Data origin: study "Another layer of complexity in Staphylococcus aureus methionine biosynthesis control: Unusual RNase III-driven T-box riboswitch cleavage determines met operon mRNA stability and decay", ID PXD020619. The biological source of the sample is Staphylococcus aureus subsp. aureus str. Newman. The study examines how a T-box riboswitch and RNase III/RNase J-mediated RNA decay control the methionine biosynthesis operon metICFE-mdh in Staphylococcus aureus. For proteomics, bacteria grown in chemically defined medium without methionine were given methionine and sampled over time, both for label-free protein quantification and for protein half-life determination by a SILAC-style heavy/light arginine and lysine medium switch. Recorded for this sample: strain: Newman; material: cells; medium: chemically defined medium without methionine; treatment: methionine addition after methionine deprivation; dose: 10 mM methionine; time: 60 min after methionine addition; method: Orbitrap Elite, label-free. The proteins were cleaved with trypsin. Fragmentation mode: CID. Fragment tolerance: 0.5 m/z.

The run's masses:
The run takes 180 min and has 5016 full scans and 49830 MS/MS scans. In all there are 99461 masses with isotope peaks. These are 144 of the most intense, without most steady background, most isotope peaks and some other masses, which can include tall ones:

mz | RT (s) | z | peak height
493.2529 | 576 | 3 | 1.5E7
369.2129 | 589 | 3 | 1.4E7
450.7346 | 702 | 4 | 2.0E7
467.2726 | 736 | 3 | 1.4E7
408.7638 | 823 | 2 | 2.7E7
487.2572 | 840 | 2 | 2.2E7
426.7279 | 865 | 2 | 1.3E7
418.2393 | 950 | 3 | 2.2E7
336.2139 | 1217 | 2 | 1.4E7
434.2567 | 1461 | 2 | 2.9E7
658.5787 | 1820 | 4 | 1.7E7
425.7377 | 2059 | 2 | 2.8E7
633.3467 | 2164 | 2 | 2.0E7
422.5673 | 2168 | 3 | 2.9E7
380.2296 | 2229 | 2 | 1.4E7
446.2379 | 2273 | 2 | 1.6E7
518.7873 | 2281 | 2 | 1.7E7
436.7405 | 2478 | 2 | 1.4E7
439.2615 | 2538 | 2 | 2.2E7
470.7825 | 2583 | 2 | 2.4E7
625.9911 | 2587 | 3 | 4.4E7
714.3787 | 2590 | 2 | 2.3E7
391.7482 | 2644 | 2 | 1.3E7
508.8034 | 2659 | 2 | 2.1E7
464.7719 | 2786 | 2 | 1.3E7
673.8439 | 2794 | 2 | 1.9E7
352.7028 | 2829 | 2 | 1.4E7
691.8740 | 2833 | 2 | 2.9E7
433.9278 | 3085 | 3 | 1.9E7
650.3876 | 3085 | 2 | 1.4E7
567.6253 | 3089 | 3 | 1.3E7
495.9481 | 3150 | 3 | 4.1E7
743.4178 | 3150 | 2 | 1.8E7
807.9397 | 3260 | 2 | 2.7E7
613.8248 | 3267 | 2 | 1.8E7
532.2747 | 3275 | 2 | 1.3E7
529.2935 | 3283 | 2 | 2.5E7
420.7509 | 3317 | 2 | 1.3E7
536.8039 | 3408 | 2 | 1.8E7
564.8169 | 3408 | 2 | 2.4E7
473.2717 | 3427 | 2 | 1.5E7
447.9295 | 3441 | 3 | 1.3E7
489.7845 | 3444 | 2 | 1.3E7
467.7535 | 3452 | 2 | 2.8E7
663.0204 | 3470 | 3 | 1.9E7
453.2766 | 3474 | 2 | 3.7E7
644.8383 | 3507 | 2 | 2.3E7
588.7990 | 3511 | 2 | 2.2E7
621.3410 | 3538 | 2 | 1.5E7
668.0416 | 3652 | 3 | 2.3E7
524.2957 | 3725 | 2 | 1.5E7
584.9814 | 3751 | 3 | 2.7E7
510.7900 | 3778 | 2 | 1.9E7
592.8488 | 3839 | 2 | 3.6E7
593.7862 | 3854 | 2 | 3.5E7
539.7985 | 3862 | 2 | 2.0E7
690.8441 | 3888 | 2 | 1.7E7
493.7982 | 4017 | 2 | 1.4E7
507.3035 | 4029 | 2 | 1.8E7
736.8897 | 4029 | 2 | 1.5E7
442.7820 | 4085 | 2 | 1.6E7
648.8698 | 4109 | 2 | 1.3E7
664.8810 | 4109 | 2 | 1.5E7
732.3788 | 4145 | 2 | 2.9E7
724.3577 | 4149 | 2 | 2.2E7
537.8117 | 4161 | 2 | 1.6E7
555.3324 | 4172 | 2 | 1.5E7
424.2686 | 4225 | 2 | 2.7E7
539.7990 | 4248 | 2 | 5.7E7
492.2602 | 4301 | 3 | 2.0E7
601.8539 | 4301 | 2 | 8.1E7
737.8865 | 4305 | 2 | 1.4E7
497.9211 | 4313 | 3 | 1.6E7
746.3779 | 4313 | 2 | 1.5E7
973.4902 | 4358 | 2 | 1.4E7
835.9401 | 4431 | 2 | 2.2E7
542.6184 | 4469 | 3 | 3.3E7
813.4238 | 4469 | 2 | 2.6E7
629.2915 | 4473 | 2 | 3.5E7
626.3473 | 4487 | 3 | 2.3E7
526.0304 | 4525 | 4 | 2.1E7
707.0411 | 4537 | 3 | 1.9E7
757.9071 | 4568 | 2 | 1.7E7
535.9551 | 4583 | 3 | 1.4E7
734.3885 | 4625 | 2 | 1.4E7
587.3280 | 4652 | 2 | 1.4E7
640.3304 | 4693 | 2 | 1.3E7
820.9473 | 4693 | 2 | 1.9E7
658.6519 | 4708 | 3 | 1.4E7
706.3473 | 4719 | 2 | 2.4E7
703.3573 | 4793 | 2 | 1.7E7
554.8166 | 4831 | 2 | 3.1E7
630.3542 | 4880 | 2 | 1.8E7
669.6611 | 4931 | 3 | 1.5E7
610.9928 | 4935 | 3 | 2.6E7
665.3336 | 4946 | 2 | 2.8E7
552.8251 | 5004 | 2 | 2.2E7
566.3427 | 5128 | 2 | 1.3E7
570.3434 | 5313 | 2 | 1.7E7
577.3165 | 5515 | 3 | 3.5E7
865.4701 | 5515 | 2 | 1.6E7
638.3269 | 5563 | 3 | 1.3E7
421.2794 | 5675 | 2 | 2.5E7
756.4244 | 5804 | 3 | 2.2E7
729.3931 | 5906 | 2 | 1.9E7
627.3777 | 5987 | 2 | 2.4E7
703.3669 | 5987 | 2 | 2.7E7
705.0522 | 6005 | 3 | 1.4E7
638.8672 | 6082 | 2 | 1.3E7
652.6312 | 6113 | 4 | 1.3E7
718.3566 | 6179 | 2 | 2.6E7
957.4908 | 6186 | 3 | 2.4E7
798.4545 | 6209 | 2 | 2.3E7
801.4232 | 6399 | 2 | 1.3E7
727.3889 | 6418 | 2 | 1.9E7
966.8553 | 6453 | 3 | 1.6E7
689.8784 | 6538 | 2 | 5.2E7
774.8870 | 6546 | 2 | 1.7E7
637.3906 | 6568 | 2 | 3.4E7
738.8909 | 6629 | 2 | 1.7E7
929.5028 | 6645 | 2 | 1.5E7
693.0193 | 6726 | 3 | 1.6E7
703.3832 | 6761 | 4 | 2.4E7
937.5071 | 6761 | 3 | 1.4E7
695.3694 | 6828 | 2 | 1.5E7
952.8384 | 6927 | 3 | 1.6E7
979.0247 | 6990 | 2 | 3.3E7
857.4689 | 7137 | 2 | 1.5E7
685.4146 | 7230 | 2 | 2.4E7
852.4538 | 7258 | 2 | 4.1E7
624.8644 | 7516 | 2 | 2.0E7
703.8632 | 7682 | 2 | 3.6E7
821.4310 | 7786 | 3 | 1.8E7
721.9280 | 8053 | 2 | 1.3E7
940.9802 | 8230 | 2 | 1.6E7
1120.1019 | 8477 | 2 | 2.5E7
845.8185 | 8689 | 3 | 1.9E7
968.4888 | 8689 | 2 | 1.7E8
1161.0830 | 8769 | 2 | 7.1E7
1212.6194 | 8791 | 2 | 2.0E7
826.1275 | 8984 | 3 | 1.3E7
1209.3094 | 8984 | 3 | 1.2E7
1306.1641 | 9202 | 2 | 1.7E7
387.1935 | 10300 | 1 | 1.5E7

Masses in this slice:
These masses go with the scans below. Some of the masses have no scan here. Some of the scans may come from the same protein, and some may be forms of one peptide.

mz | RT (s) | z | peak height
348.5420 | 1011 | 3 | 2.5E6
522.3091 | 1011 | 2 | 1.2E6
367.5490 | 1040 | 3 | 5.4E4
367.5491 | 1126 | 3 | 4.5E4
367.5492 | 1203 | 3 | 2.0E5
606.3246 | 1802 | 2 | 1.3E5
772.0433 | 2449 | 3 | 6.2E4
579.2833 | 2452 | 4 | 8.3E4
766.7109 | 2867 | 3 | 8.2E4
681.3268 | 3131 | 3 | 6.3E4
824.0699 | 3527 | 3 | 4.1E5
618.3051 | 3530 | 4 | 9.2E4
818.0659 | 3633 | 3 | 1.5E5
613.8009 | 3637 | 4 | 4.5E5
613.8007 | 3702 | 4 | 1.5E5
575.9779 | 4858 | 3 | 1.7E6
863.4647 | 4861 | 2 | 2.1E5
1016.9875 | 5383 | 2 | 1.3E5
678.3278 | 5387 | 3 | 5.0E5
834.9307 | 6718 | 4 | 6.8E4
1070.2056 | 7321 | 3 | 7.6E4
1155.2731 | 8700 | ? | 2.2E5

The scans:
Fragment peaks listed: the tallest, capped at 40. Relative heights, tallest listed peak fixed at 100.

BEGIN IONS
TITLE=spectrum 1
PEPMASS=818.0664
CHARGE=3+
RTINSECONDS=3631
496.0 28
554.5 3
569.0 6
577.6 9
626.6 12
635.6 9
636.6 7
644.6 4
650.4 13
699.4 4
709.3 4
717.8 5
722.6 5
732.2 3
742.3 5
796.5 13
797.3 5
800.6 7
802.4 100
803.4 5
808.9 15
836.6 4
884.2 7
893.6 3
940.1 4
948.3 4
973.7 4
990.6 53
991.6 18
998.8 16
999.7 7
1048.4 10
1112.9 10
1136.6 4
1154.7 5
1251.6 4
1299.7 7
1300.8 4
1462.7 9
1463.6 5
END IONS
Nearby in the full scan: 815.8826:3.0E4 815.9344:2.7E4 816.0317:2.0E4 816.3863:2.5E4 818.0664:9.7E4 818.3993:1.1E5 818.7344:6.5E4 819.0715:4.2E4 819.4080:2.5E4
Peptide call: M[+15.9949]VE[-18.0106]VTQGAHANYYPGNSPLHLR
How sure: moderate, 80%
Runners-up: M[+15.9949]VEVT[-18.0106]QGAHANYYPGNSPLHLR - very low, 5%
The site of the modification is ambiguous.
Fragment assignments (best match):
- y5+, 635.6
- y6+ +S, 722.6
- y7+ +N, 836.6
- y8+ +G, 893.6
- y9+ +P, 990.6
- y9++, 496.0
- y10++ +Y, 577.6
- y16++, 884.2
- y17++ +Q, 948.3
- y18++ +T, 998.8
- y19++ +V, 1048.4
- y19+++, 699.4
- b11+, 1136.6
- b11++, 569.0
- b12+ +Y, 1299.7
- b12++, 650.4
- b13+ +Y, 1462.7
- b13++, 732.2
- b15++ +PG, 808.9
- y9-NH3+, 973.7
- y17-H2O+++, 626.6
- b8-H2O+, 796.5
- b8-H2O+ 13C, 797.3
- y9+ 13C, 991.6
- b12+ 13C, 1300.8
- b13+ 13C, 1463.6

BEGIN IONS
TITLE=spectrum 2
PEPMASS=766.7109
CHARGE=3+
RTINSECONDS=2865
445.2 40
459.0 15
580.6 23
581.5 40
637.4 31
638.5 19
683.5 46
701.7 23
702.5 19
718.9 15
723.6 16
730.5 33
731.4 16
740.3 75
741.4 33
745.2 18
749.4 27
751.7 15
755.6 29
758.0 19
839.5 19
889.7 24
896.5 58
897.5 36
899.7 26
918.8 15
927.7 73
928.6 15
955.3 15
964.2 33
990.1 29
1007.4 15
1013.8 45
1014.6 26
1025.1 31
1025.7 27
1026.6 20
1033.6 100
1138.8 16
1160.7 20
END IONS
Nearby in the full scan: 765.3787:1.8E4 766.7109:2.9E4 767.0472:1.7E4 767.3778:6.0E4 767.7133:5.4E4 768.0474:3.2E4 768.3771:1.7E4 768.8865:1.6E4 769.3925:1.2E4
Peptide call: SGKVEHYDMIIEGVGTHPNSK
How sure: very high, 99%
Runners-up: nothing close
Fragment assignments:
- y4+, 445.2
- y6+ +TH, 683.5
- y7+ +G, 740.3
- y8+ +V, 839.5
- y9+ +G, 896.5
- y10+ +E, 1025.7
- y11+ +I, 1138.8
- y14++ +DMI, 749.4
- y16++ +HY, 899.7
- y17++ +E, 964.2
- y18++ +V, 1013.8
- y19+++ +K, 718.9
- b8++, 459.0
- b10+ +MI, 1160.7
- b11++ +I, 637.4
- b13++ +EG, 730.5
- b17++, 927.7
- y7+ 13C, 741.4
- y9+ 13C, 897.5
- y10+ 13C, 1026.6

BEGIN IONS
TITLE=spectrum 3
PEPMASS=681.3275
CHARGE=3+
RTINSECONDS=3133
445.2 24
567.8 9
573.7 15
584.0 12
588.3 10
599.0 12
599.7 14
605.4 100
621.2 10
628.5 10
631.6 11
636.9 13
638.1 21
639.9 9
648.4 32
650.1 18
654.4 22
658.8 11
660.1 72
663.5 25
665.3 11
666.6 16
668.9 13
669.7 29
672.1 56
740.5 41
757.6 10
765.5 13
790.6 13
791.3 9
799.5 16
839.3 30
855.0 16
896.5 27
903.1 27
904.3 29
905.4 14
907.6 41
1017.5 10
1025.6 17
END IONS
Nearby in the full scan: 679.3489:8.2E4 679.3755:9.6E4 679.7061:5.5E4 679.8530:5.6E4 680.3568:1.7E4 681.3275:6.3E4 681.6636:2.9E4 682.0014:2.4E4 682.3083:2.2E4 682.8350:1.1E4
Against scan 2, this peptide measures about 256.15 Da lighter. Shared peaks include that scan's y4+, y7+, y9+ and y10+. Shifted by that mass, divided by the ion's charge: that scan's b10+ to 904.3 (b7+ here), b17++ to 799.5 (b14++ here).
Peptide call: VEHYDM[+15.9949]IIEGVGTHPNSK
How sure: very high, 99%
Runners-up: nothing close
Fragment assignments:
- y4+, 445.2
- y7+ +GTH, 740.5
- y9+ +GV, 896.5
- y10+ +E, 1025.6
- y14++, 757.6
- y16++ +HY, 907.6
- y16+++, 605.4
- y17+++ +E, 648.4
- b7+, 904.3
- b8+ +I, 1017.5
- b9++ +E, 573.7
- b14++, 799.5
- y6-H2O+, 665.3
- b14-H2O++, 790.6
- y15++ or y8+, 839.3
- b7+ 13C, 905.4

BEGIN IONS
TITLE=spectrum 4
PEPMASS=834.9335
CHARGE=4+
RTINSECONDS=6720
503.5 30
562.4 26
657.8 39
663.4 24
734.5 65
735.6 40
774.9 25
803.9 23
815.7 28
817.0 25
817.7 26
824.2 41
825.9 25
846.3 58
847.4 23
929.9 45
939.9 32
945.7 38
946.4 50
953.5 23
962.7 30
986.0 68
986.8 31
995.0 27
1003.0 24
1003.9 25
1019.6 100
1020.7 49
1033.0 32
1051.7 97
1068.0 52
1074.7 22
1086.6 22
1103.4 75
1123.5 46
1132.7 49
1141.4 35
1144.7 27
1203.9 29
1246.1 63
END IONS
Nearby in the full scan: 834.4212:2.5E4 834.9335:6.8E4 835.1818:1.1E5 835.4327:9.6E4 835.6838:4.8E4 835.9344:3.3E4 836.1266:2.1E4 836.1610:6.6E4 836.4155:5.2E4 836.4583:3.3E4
Peptide call: [+57.0215]-KGFIPVNDKFETNVPNIYAIGDIATSHYR
How sure: low, 45%
Runners-up: K[+57.0215]GFIPVNDKFETNVPNIYAIGDIATSHYR - very low, 10%; KGFIPVNDK[+57.0215]FETNVPNIYAIGDIATSHYR - very low, 5%
The site of the modification is ambiguous.
Fragment assignments (best match):
- y4+, 562.4
- y5+ +T, 663.4
- y6+ +A, 734.5
- y8+ +DI, 962.7
- y9+ +G, 1019.6
- y10+ +I, 1132.7
- y15++, 846.3
- y18++ +TNV, 1003.0
- y20++ +FE, 1141.4
- y21+++ +K, 803.9
- y25+++, 945.7
- y28+++ +GFI, 1051.7
- b4+, 503.5
- b13++, 774.9
- b14++ +V, 824.2
- b16++ +PN, 929.9
- b17++ +I, 986.0
- b19++ +YA, 1103.4
- b22++ +IGD, 1246.1
- y19++ or b18++, 1068.0
- b10+ or y11+, 1203.9
- y6+ 13C, 735.6
- y9+ 13C, 1020.7

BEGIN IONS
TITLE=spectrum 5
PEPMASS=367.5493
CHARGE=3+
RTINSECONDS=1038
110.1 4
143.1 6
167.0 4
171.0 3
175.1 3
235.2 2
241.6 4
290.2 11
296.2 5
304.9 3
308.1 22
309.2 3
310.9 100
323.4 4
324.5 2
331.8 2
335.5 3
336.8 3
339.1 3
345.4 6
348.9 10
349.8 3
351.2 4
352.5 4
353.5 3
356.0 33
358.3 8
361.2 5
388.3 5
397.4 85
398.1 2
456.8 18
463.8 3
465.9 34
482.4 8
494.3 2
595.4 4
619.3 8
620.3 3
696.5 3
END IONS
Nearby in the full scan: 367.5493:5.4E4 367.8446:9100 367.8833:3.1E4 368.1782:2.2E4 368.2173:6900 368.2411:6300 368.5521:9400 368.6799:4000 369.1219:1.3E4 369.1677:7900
Peptide call: GLHPTLIH[+57.0215]R
How sure: moderate, 75%
Runners-up: nothing close
Fragment assignments:
- y1+ +R, 175.1
- y3+ +IH[+57.0215], 482.4
- y4+ +L, 595.4
- y5+ +T, 696.5
- y5++, 348.9
- y6++ +P, 397.4
- y7++ +H, 465.9
- b2+ +GL, 171.0
- b3+ +H, 308.1
- b6+ +PTL, 619.3
- b8++ +IH[+57.0215], 463.8
- y2-H2O+, 351.2
- y7-H2O++, 456.8
- b3-H2O+, 290.2
- a2+, 143.1
- imm. H, 110.1
- b6+ 13C, 620.3

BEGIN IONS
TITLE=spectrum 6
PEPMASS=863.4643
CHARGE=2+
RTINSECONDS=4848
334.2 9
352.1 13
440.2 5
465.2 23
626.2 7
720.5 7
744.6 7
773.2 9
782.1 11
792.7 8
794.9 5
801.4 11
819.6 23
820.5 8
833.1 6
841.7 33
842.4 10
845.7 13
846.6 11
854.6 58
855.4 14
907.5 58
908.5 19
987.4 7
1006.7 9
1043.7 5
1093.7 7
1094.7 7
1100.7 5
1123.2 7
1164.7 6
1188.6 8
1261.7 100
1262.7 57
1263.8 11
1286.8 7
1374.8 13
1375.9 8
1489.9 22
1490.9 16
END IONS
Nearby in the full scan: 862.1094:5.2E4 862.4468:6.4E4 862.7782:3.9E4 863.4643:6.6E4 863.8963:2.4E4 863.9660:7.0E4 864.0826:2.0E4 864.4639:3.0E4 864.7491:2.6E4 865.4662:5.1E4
Peptide call: HVDLPASVPLAWGAHR
How sure: very high, 99%
Runners-up: nothing close
Fragment assignments:
- y4+, 440.2
- y5+ +W, 626.2
- y8+ +PLA, 907.5
- y9+ +V, 1006.7
- y10+ +S, 1093.7
- y11+ +A, 1164.7
- y12+ +P, 1261.7
- y13+ +L, 1374.8
- y14+ +D, 1489.9
- y15++ +V, 794.9
- b3+ +HVD, 352.1
- b4+ +L, 465.2
- b7+ +PAS, 720.5
- b8+ +V, 819.6
- b11+ +PLA, 1100.7
- b12+ +W, 1286.8
- b3-H2O+, 334.2
- b8-H2O+, 801.4
- precursor-H2O++, 854.6
- b8+ 13C, 820.5
- y8+ 13C, 908.5
- y12+ 13C, 1262.7
- y13+ 13C, 1375.9
- y14+ 13C, 1490.9

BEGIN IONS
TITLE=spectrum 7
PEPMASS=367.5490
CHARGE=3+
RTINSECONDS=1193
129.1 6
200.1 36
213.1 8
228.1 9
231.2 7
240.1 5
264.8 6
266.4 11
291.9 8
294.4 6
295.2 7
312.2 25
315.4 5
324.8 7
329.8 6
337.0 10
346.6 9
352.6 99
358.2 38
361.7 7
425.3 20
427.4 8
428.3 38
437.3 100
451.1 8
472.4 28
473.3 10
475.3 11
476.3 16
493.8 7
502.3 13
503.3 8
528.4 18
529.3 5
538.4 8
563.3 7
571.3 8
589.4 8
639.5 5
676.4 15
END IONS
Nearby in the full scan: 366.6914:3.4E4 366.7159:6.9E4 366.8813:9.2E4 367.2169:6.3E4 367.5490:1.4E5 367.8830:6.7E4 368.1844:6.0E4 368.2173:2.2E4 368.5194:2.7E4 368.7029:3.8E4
Peptide call: [+57.0215]-GLHPTLIHR
How sure: moderate, 80%
Runners-up: nothing close
Fragment assignments:
- y2+ +HR, 312.2
- y3+ +I, 425.3
- y3++, 213.1
- y4+ +L, 538.4
- y5+ +T, 639.5
- y7++ +HP, 437.3
- y8++ +L, 493.8
- b2+ +[+57.0215]-GL, 228.1
- b5+ +HPT, 563.3
- b6+ +L, 676.4
- y2-NH3+, 295.2
- y7-H2O++, 428.3
- a2+, 200.1

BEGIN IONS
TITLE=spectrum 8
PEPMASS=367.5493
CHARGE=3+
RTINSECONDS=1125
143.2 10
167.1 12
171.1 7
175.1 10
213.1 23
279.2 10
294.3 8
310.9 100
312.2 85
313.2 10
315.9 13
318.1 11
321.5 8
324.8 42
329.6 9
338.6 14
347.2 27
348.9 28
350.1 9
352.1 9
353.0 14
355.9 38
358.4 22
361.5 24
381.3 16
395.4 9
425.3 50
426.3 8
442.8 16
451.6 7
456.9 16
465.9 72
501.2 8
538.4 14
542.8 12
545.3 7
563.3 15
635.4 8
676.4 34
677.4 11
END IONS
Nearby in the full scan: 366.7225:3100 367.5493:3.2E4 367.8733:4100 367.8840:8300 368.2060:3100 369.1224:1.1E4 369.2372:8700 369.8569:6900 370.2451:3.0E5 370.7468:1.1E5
Peptide call: GLH[+57.0215]PTLIHR
How sure: moderate, 70%
Runners-up: nothing close
Fragment assignments:
- y1+ +R, 175.1
- y2+ +H, 312.2
- y3+ +I, 425.3
- y4+ +L, 538.4
- y7++ +H[+57.0215]PT, 465.9
- y7+++, 310.9
- b2+ +GL, 171.1
- b5+ +H[+57.0215]PT, 563.3
- b6+ +L, 676.4
- b6++, 338.6
- b7++ +I, 395.4
- y2-H2O+, 294.3
- y7-H2O++, 456.9
- b3-H2O+, 347.2
- b5-H2O+, 545.3
- a2+, 143.2
- precursor-H2O+++, 361.5
- y3+ 13C, 426.3
- b6+ 13C, 677.4

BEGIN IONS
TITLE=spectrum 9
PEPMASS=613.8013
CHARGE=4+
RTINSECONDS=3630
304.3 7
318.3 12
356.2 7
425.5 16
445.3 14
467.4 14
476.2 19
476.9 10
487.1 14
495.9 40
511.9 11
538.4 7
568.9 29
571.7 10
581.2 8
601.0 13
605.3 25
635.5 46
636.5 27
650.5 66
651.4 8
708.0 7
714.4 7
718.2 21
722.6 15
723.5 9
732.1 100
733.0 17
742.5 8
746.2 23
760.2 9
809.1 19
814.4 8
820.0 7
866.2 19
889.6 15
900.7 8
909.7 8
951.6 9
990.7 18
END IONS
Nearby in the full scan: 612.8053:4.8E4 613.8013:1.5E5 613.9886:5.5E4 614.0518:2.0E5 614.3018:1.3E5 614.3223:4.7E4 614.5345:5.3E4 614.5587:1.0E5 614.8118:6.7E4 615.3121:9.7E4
Peptide call: M[+15.9949]VE[-18.0106]VTQGAHANYYPGNSPLHLR
How sure: low, 40%
Runners-up: M[+15.9949]VEVT[-18.0106]QGAHANYYPGNSPLHLR - low, 40%
The site of the modification is ambiguous.
Fragment assignments (best match):
- y3+ +HLR, 425.5
- y4+ +L, 538.4
- y5+ +P, 635.5
- y5++, 318.3
- y6+ +S, 722.6
- y9+ +PGN, 990.7
- y9++, 495.9
- y14++, 820.0
- b8+, 814.4
- b9+ +H, 951.6
- b10++ +A, 511.9
- b11++ +N, 568.9
- b12++ +Y, 650.5
- b13++ +Y, 732.1
- b15++ +PG, 809.1
- b16++ +N, 866.2
- b17++ +S, 909.7
- b17-H2O++, 900.7
- y6+ 13C, 723.5

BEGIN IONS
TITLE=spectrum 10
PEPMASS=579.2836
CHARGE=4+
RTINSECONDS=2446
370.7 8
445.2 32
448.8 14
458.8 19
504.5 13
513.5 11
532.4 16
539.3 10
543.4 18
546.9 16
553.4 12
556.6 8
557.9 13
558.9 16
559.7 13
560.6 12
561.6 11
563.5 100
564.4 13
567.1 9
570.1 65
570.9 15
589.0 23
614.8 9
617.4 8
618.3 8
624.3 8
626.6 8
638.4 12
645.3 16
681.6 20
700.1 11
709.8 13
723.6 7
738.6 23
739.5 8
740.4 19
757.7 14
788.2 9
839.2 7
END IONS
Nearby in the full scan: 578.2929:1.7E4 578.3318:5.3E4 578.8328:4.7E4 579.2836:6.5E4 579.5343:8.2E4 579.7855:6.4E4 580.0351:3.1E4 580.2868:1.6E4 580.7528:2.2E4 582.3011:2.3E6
Relative to scan 2, the neutral mass is about 15.99 Da heavier. Recurring here: scan 2's b8++, y4+ and y7+. Shifted by that mass, divided by the ion's charge: that scan's b11++ to 645.3, b13++ to 738.6, y14++ to 757.7.
Peptide call: SGKVEHYDM[+15.9949]IIEGVGTHPNSK
How sure: very high, 99%
Runners-up: nothing close
Fragment assignments:
- y4+, 445.2
- y7+ +GTH, 740.4
- y7++, 370.7
- y10++ +EGV, 513.5
- y11++ +I, 570.1
- y12++ +I, 626.6
- y13++ +M[+15.9949], 700.1
- y14++ +D, 757.7
- y15++ +Y, 839.2
- b6+, 638.4
- b8++ +YD, 458.8
- b9++ +M[+15.9949], 532.4
- b10++ +I, 589.0
- b11++ +I, 645.3
- b12++ +E, 709.8
- b13++ +G, 738.6
- b14++ +V, 788.2
- b17+++ +GTH, 624.3

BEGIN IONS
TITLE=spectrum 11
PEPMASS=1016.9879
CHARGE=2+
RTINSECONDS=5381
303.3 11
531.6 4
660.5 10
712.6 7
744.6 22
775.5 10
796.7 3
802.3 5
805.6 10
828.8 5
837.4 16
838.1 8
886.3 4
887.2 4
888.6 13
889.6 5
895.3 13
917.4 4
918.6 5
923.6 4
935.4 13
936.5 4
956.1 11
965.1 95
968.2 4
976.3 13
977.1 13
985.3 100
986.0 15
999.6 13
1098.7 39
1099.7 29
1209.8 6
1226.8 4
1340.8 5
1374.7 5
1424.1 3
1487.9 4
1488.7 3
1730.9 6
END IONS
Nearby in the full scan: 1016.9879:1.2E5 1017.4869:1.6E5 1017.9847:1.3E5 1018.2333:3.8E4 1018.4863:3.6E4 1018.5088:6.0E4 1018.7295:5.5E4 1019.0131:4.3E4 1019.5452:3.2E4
Peptide call: LMDADM[+15.9949]NQPILDELDKR
How sure: very high, 99%
Runners-up: nothing close
Fragment assignments:
- y2+ +KR, 303.3
- y4+ +LD, 531.6
- y5+ +E, 660.5
- y6+ +D, 775.5
- y7+ +L, 888.6
- y9+ +PI, 1098.7
- y10+ +Q, 1226.8
- y11+ +N, 1340.8
- y12+ +M[+15.9949], 1487.9
- y12++, 744.6
- y13++ +D, 802.3
- y14++ +A, 837.4
- y15++ +D, 895.3
- b8+, 935.4
- b15+, 1730.9
- y10-NH3+, 1209.8
- b8-H2O+, 917.4
- y7+ 13C, 889.6
- b8+ 13C, 936.5
- y9+ 13C, 1099.7
- y12+ 13C, 1488.7

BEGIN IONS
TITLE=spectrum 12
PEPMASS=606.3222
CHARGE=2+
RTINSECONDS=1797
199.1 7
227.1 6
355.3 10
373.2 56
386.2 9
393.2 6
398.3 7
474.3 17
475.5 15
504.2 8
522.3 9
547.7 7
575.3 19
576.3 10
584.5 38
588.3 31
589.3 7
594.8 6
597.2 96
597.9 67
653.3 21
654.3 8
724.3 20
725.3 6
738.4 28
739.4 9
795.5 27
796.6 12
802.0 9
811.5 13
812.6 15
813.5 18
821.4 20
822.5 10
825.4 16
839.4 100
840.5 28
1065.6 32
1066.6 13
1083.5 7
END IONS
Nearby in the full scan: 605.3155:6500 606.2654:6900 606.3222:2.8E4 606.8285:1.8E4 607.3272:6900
Peptide call: RYALAYTPEK
How sure: very high, 99%
Runners-up: nothing close
Fragment assignments:
- y3+ +PEK, 373.2
- y4+ +T, 474.3
- b4+, 504.2
- b5+ +A, 575.3
- b6+ +Y, 738.4
- b7+ +T, 839.4
- b9+ +PE, 1065.6
- a7+, 811.5
- y7+ or b7-H2O+, 821.4
- precursor-H2O++, 597.2
- b5+ 13C, 576.3
- b6+ 13C, 739.4
- b7+ 13C, 840.5
- b9+ 13C, 1066.6

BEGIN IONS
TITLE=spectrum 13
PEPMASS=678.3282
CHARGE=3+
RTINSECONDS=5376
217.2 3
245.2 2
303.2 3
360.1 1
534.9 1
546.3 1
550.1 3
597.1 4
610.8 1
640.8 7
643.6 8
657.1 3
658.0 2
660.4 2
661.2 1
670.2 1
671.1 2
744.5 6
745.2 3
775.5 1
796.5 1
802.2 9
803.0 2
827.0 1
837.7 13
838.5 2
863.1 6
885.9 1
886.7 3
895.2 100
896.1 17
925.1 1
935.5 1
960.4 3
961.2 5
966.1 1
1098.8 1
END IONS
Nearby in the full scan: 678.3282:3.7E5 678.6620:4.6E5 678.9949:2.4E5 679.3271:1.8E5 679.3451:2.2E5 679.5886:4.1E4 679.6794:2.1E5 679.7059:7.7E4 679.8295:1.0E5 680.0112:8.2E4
The same neutral mass as scan 11, in a different charge state and at about the same time. The peaks in common include scan 11's y2+, y5+, y12++, y13++, y14++ and y15++.
Peptide call: LMDADM[+15.9949]NQPILDELDKR
How sure: very high, 99%
Runners-up: nothing close
Fragment assignments:
- y2+ +KR, 303.2
- y5+ +ELD, 660.4
- y9++, 550.1
- y12++ +M[+15.9949]NQ, 744.5
- y13++ +D, 802.2
- y14++ +A, 837.7
- y15++ +D, 895.2
- y15+++, 597.1
- y16++ +M, 960.4
- y16+++, 640.8
- a2+, 217.2

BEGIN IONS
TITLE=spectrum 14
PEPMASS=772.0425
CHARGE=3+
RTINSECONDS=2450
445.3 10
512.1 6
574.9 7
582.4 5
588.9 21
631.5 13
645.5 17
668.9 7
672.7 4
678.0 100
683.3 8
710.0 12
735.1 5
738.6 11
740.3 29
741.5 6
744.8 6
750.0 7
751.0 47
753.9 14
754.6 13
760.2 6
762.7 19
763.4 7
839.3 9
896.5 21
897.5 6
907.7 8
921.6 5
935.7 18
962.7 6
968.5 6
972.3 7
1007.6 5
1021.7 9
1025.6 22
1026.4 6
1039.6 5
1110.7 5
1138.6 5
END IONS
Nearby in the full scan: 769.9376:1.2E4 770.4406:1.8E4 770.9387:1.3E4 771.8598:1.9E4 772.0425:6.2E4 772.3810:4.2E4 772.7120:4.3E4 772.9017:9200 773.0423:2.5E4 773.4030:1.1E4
Same neutral mass as scan 10, at another charge and at about the same time. The peaks in common include scan 10's b10++, b11++, b12++, b13++, y4+ and y7+.
Peptide call: SGKVEHYDM[+15.9949]IIEGVGTHPNSK
How sure: very high, 99%
Runners-up: nothing close
Fragment assignments:
- y4+, 445.3
- y5+ +H, 582.4
- y6+ +T, 683.3
- y7+ +G, 740.3
- y8+ +V, 839.3
- y9+ +G, 896.5
- y10+ +E, 1025.6
- y11+ +I, 1138.6
- y16++, 907.7
- y18++ +VE, 1021.7
- b10++, 588.9
- b11++ +I, 645.5
- b12++ +E, 710.0
- b13++ +G, 738.6
- b17++, 935.7
- y7+ 13C, 741.5
- y9+ 13C, 897.5
- y10+ 13C, 1026.4

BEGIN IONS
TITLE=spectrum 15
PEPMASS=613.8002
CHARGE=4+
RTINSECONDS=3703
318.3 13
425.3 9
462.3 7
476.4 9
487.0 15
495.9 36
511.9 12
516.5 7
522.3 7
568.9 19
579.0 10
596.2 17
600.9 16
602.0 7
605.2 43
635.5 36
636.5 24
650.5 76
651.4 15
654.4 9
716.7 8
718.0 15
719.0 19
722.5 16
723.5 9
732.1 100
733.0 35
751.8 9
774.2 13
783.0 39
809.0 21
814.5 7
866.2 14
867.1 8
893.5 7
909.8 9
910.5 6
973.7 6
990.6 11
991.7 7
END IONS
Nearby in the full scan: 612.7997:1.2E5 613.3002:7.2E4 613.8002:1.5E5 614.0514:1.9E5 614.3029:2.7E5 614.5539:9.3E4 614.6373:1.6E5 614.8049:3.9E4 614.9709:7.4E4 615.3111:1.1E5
Peptide call: M[+15.9949]VE[-18.0106]VTQGAHANYYPGNSPLHLR
How sure: low, 40%
Runners-up: M[+15.9949]VEVT[-18.0106]QGAHANYYPGNSPLHLR - low, 40%
The site of the modification is ambiguous.
Fragment assignments (best match):
- y3+ +HLR, 425.3
- y5+ +PL, 635.5
- y5++, 318.3
- y6+ +S, 722.5
- y8+ +GN, 893.5
- y9+ +P, 990.6
- y9++, 495.9
- y13++, 751.8
- b8+, 814.5
- b9++ +H, 476.4
- b10++ +A, 511.9
- b11++ +N, 568.9
- b12++ +Y, 650.5
- b13++ +Y, 732.1
- b15++ +PG, 809.0
- b16++ +N, 866.2
- b17++ +S, 909.8
- y9-NH3+, 973.7
- y6+ 13C, 723.5
- y9+ 13C, 991.7

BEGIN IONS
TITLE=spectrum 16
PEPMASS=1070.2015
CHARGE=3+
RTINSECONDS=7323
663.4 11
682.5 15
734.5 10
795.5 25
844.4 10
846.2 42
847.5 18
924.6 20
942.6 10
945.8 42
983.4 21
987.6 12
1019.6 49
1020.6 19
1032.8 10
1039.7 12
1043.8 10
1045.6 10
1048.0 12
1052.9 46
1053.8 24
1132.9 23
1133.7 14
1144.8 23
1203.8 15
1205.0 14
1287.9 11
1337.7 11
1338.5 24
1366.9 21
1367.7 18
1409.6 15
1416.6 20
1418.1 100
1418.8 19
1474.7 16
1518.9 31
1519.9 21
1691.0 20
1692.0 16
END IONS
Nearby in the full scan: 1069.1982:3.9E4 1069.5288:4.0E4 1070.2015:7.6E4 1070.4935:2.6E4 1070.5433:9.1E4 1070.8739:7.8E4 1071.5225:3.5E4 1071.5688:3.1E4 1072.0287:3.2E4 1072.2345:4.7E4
Peptide call: [+57.0215]-GFIPVNDKFETNVPNIYAIGDIATSHYR
How sure: very low, 30%
Runners-up: nothing close
Fragment assignments:
- y5+, 663.4
- y6+ +A, 734.5
- y7+ +I, 847.5
- y9+ +GD, 1019.6
- y11+ +AI, 1203.8
- y12+ +Y, 1366.9
- y15+ +PNI, 1691.0
- y15++, 846.2
- y25++, 1418.1
- y25+++, 945.8
- y26++ +I, 1474.7
- y26+++, 983.4
- b13+, 1518.9
- b11-H2O+, 1287.9
- y9+ 13C, 1020.6
- b13+ 13C, 1519.9
- y15+ 13C, 1692.0

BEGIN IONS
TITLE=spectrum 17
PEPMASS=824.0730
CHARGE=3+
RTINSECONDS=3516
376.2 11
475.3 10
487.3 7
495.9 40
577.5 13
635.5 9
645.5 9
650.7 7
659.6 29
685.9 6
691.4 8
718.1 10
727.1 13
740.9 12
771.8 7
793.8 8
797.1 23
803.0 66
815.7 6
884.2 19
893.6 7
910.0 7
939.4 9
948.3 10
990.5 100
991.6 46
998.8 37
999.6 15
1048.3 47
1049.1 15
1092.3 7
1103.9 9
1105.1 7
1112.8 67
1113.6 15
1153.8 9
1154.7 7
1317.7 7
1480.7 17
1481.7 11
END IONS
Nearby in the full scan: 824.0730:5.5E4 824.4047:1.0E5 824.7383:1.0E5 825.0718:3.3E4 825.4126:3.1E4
Peptide call: M[+15.9949]VEVTQGAHANYYPGNSPLHLR
How sure: very high, 99%
Runners-up: nothing close
Fragment assignments:
- y5+, 635.5
- y8+ +GNS, 893.6
- y9+ +P, 990.5
- y9++, 495.9
- y10++ +Y, 577.5
- y16++, 884.2
- y17++ +Q, 948.3
- y18++ +T, 998.8
- y19++ +V, 1048.3
- y20++ +E, 1112.8
- b3+ +M[+15.9949]VE, 376.2
- b4+ +V, 475.3
- b12+, 1317.7
- b12++, 659.6
- b13+ +Y, 1480.7
- b13++, 740.9
- b20++, 1092.3
- y21-NH3++ or y10+, 1153.8
- y9+ 13C, 991.6
- b13+ 13C, 1481.7

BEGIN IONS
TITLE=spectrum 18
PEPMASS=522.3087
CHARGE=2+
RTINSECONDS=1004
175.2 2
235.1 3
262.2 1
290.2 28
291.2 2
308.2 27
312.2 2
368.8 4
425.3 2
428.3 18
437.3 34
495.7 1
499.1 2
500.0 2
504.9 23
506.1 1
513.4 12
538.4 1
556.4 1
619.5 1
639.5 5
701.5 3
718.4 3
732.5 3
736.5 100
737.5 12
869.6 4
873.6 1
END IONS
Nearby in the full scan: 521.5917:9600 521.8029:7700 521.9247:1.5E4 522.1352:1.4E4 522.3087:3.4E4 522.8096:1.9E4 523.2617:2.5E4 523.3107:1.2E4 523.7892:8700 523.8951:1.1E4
Peptide call: GLHPTLIHR
How sure: very high, 99%
Runners-up: nothing close
Fragment assignments:
- y1+ +R, 175.2
- y2+ +H, 312.2
- y5+ +TLI, 639.5
- y6+ +P, 736.5
- y6++, 368.8
- y7++ +H, 437.3
- b3+ +GLH, 308.2
- b6+ +PTL, 619.5
- b7+ +I, 732.5
- b8+ +H, 869.6
- y6-H2O+, 718.4
- y7-H2O++, 428.3
- b3-H2O+, 290.2
- precursor-H2O++, 513.4
- y6+ 13C, 737.5

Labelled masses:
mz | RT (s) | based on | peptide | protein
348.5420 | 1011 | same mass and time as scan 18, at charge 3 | GLHPTLIHR | cdr
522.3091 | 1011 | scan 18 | GLHPTLIHR | cdr
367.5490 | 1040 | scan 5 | GLHPTLIH[+57.0215]R (uncertain) | cdr, if the peptide is right
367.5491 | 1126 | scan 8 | GLH[+57.0215]PTLIHR (uncertain) | cdr, if the peptide is right
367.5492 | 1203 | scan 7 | [+57.0215]-GLHPTLIHR (uncertain) | cdr, if the peptide is right
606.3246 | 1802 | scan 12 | RYALAYTPEK | cdr
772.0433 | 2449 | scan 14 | SGKVEHYDM[+15.9949]IIEGVGTHPNSK | cdr
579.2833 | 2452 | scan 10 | SGKVEHYDM[+15.9949]IIEGVGTHPNSK | cdr
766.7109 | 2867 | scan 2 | SGKVEHYDMIIEGVGTHPNSK | cdr
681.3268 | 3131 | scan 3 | VEHYDM[+15.9949]IIEGVGTHPNSK | cdr
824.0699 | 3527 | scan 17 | M[+15.9949]VEVTQGAHANYYPGNSPLHLR | cdr
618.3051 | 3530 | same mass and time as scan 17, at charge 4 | M[+15.9949]VEVTQGAHANYYPGNSPLHLR | cdr
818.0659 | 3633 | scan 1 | M[+15.9949]VE[-18.0106]VTQGAHANYYPGNSPLHLR (site uncertain) | cdr
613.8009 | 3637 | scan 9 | M[+15.9949]VE[-18.0106]VTQGAHANYYPGNSPLHLR (site uncertain) | cdr
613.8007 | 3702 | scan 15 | M[+15.9949]VE[-18.0106]VTQGAHANYYPGNSPLHLR (site uncertain) | cdr
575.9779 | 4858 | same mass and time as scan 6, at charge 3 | HVDLPASVPLAWGAHR | cdr
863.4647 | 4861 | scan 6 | HVDLPASVPLAWGAHR | cdr
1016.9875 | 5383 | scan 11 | LMDADM[+15.9949]NQPILDELDKR | cdr
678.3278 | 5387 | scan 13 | LMDADM[+15.9949]NQPILDELDKR | cdr
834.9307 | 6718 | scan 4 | [+57.0215]-KGFIPVNDKFETNVPNIYAIGDIATSHYR (only a guess) | cdr, if the peptide is right
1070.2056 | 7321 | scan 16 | [+57.0215]-GFIPVNDKFETNVPNIYAIGDIATSHYR (only a guess) | cdr, if the peptide is right
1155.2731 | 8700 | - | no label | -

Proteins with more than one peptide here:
- Scans 1, 2, 3, 6, 9, 10, 11, 12, 13, 14, 15, 17 and 18: 7 peptides of Coenzyme A disulfide reductase (cdr, A6QFI1). These scans cover residues 57-66, 171-179, 186-202, 224-244, 285-300 and 350-371 of its 438 residues. Scans 4, 5, 7, 8 and 16 may belong here too.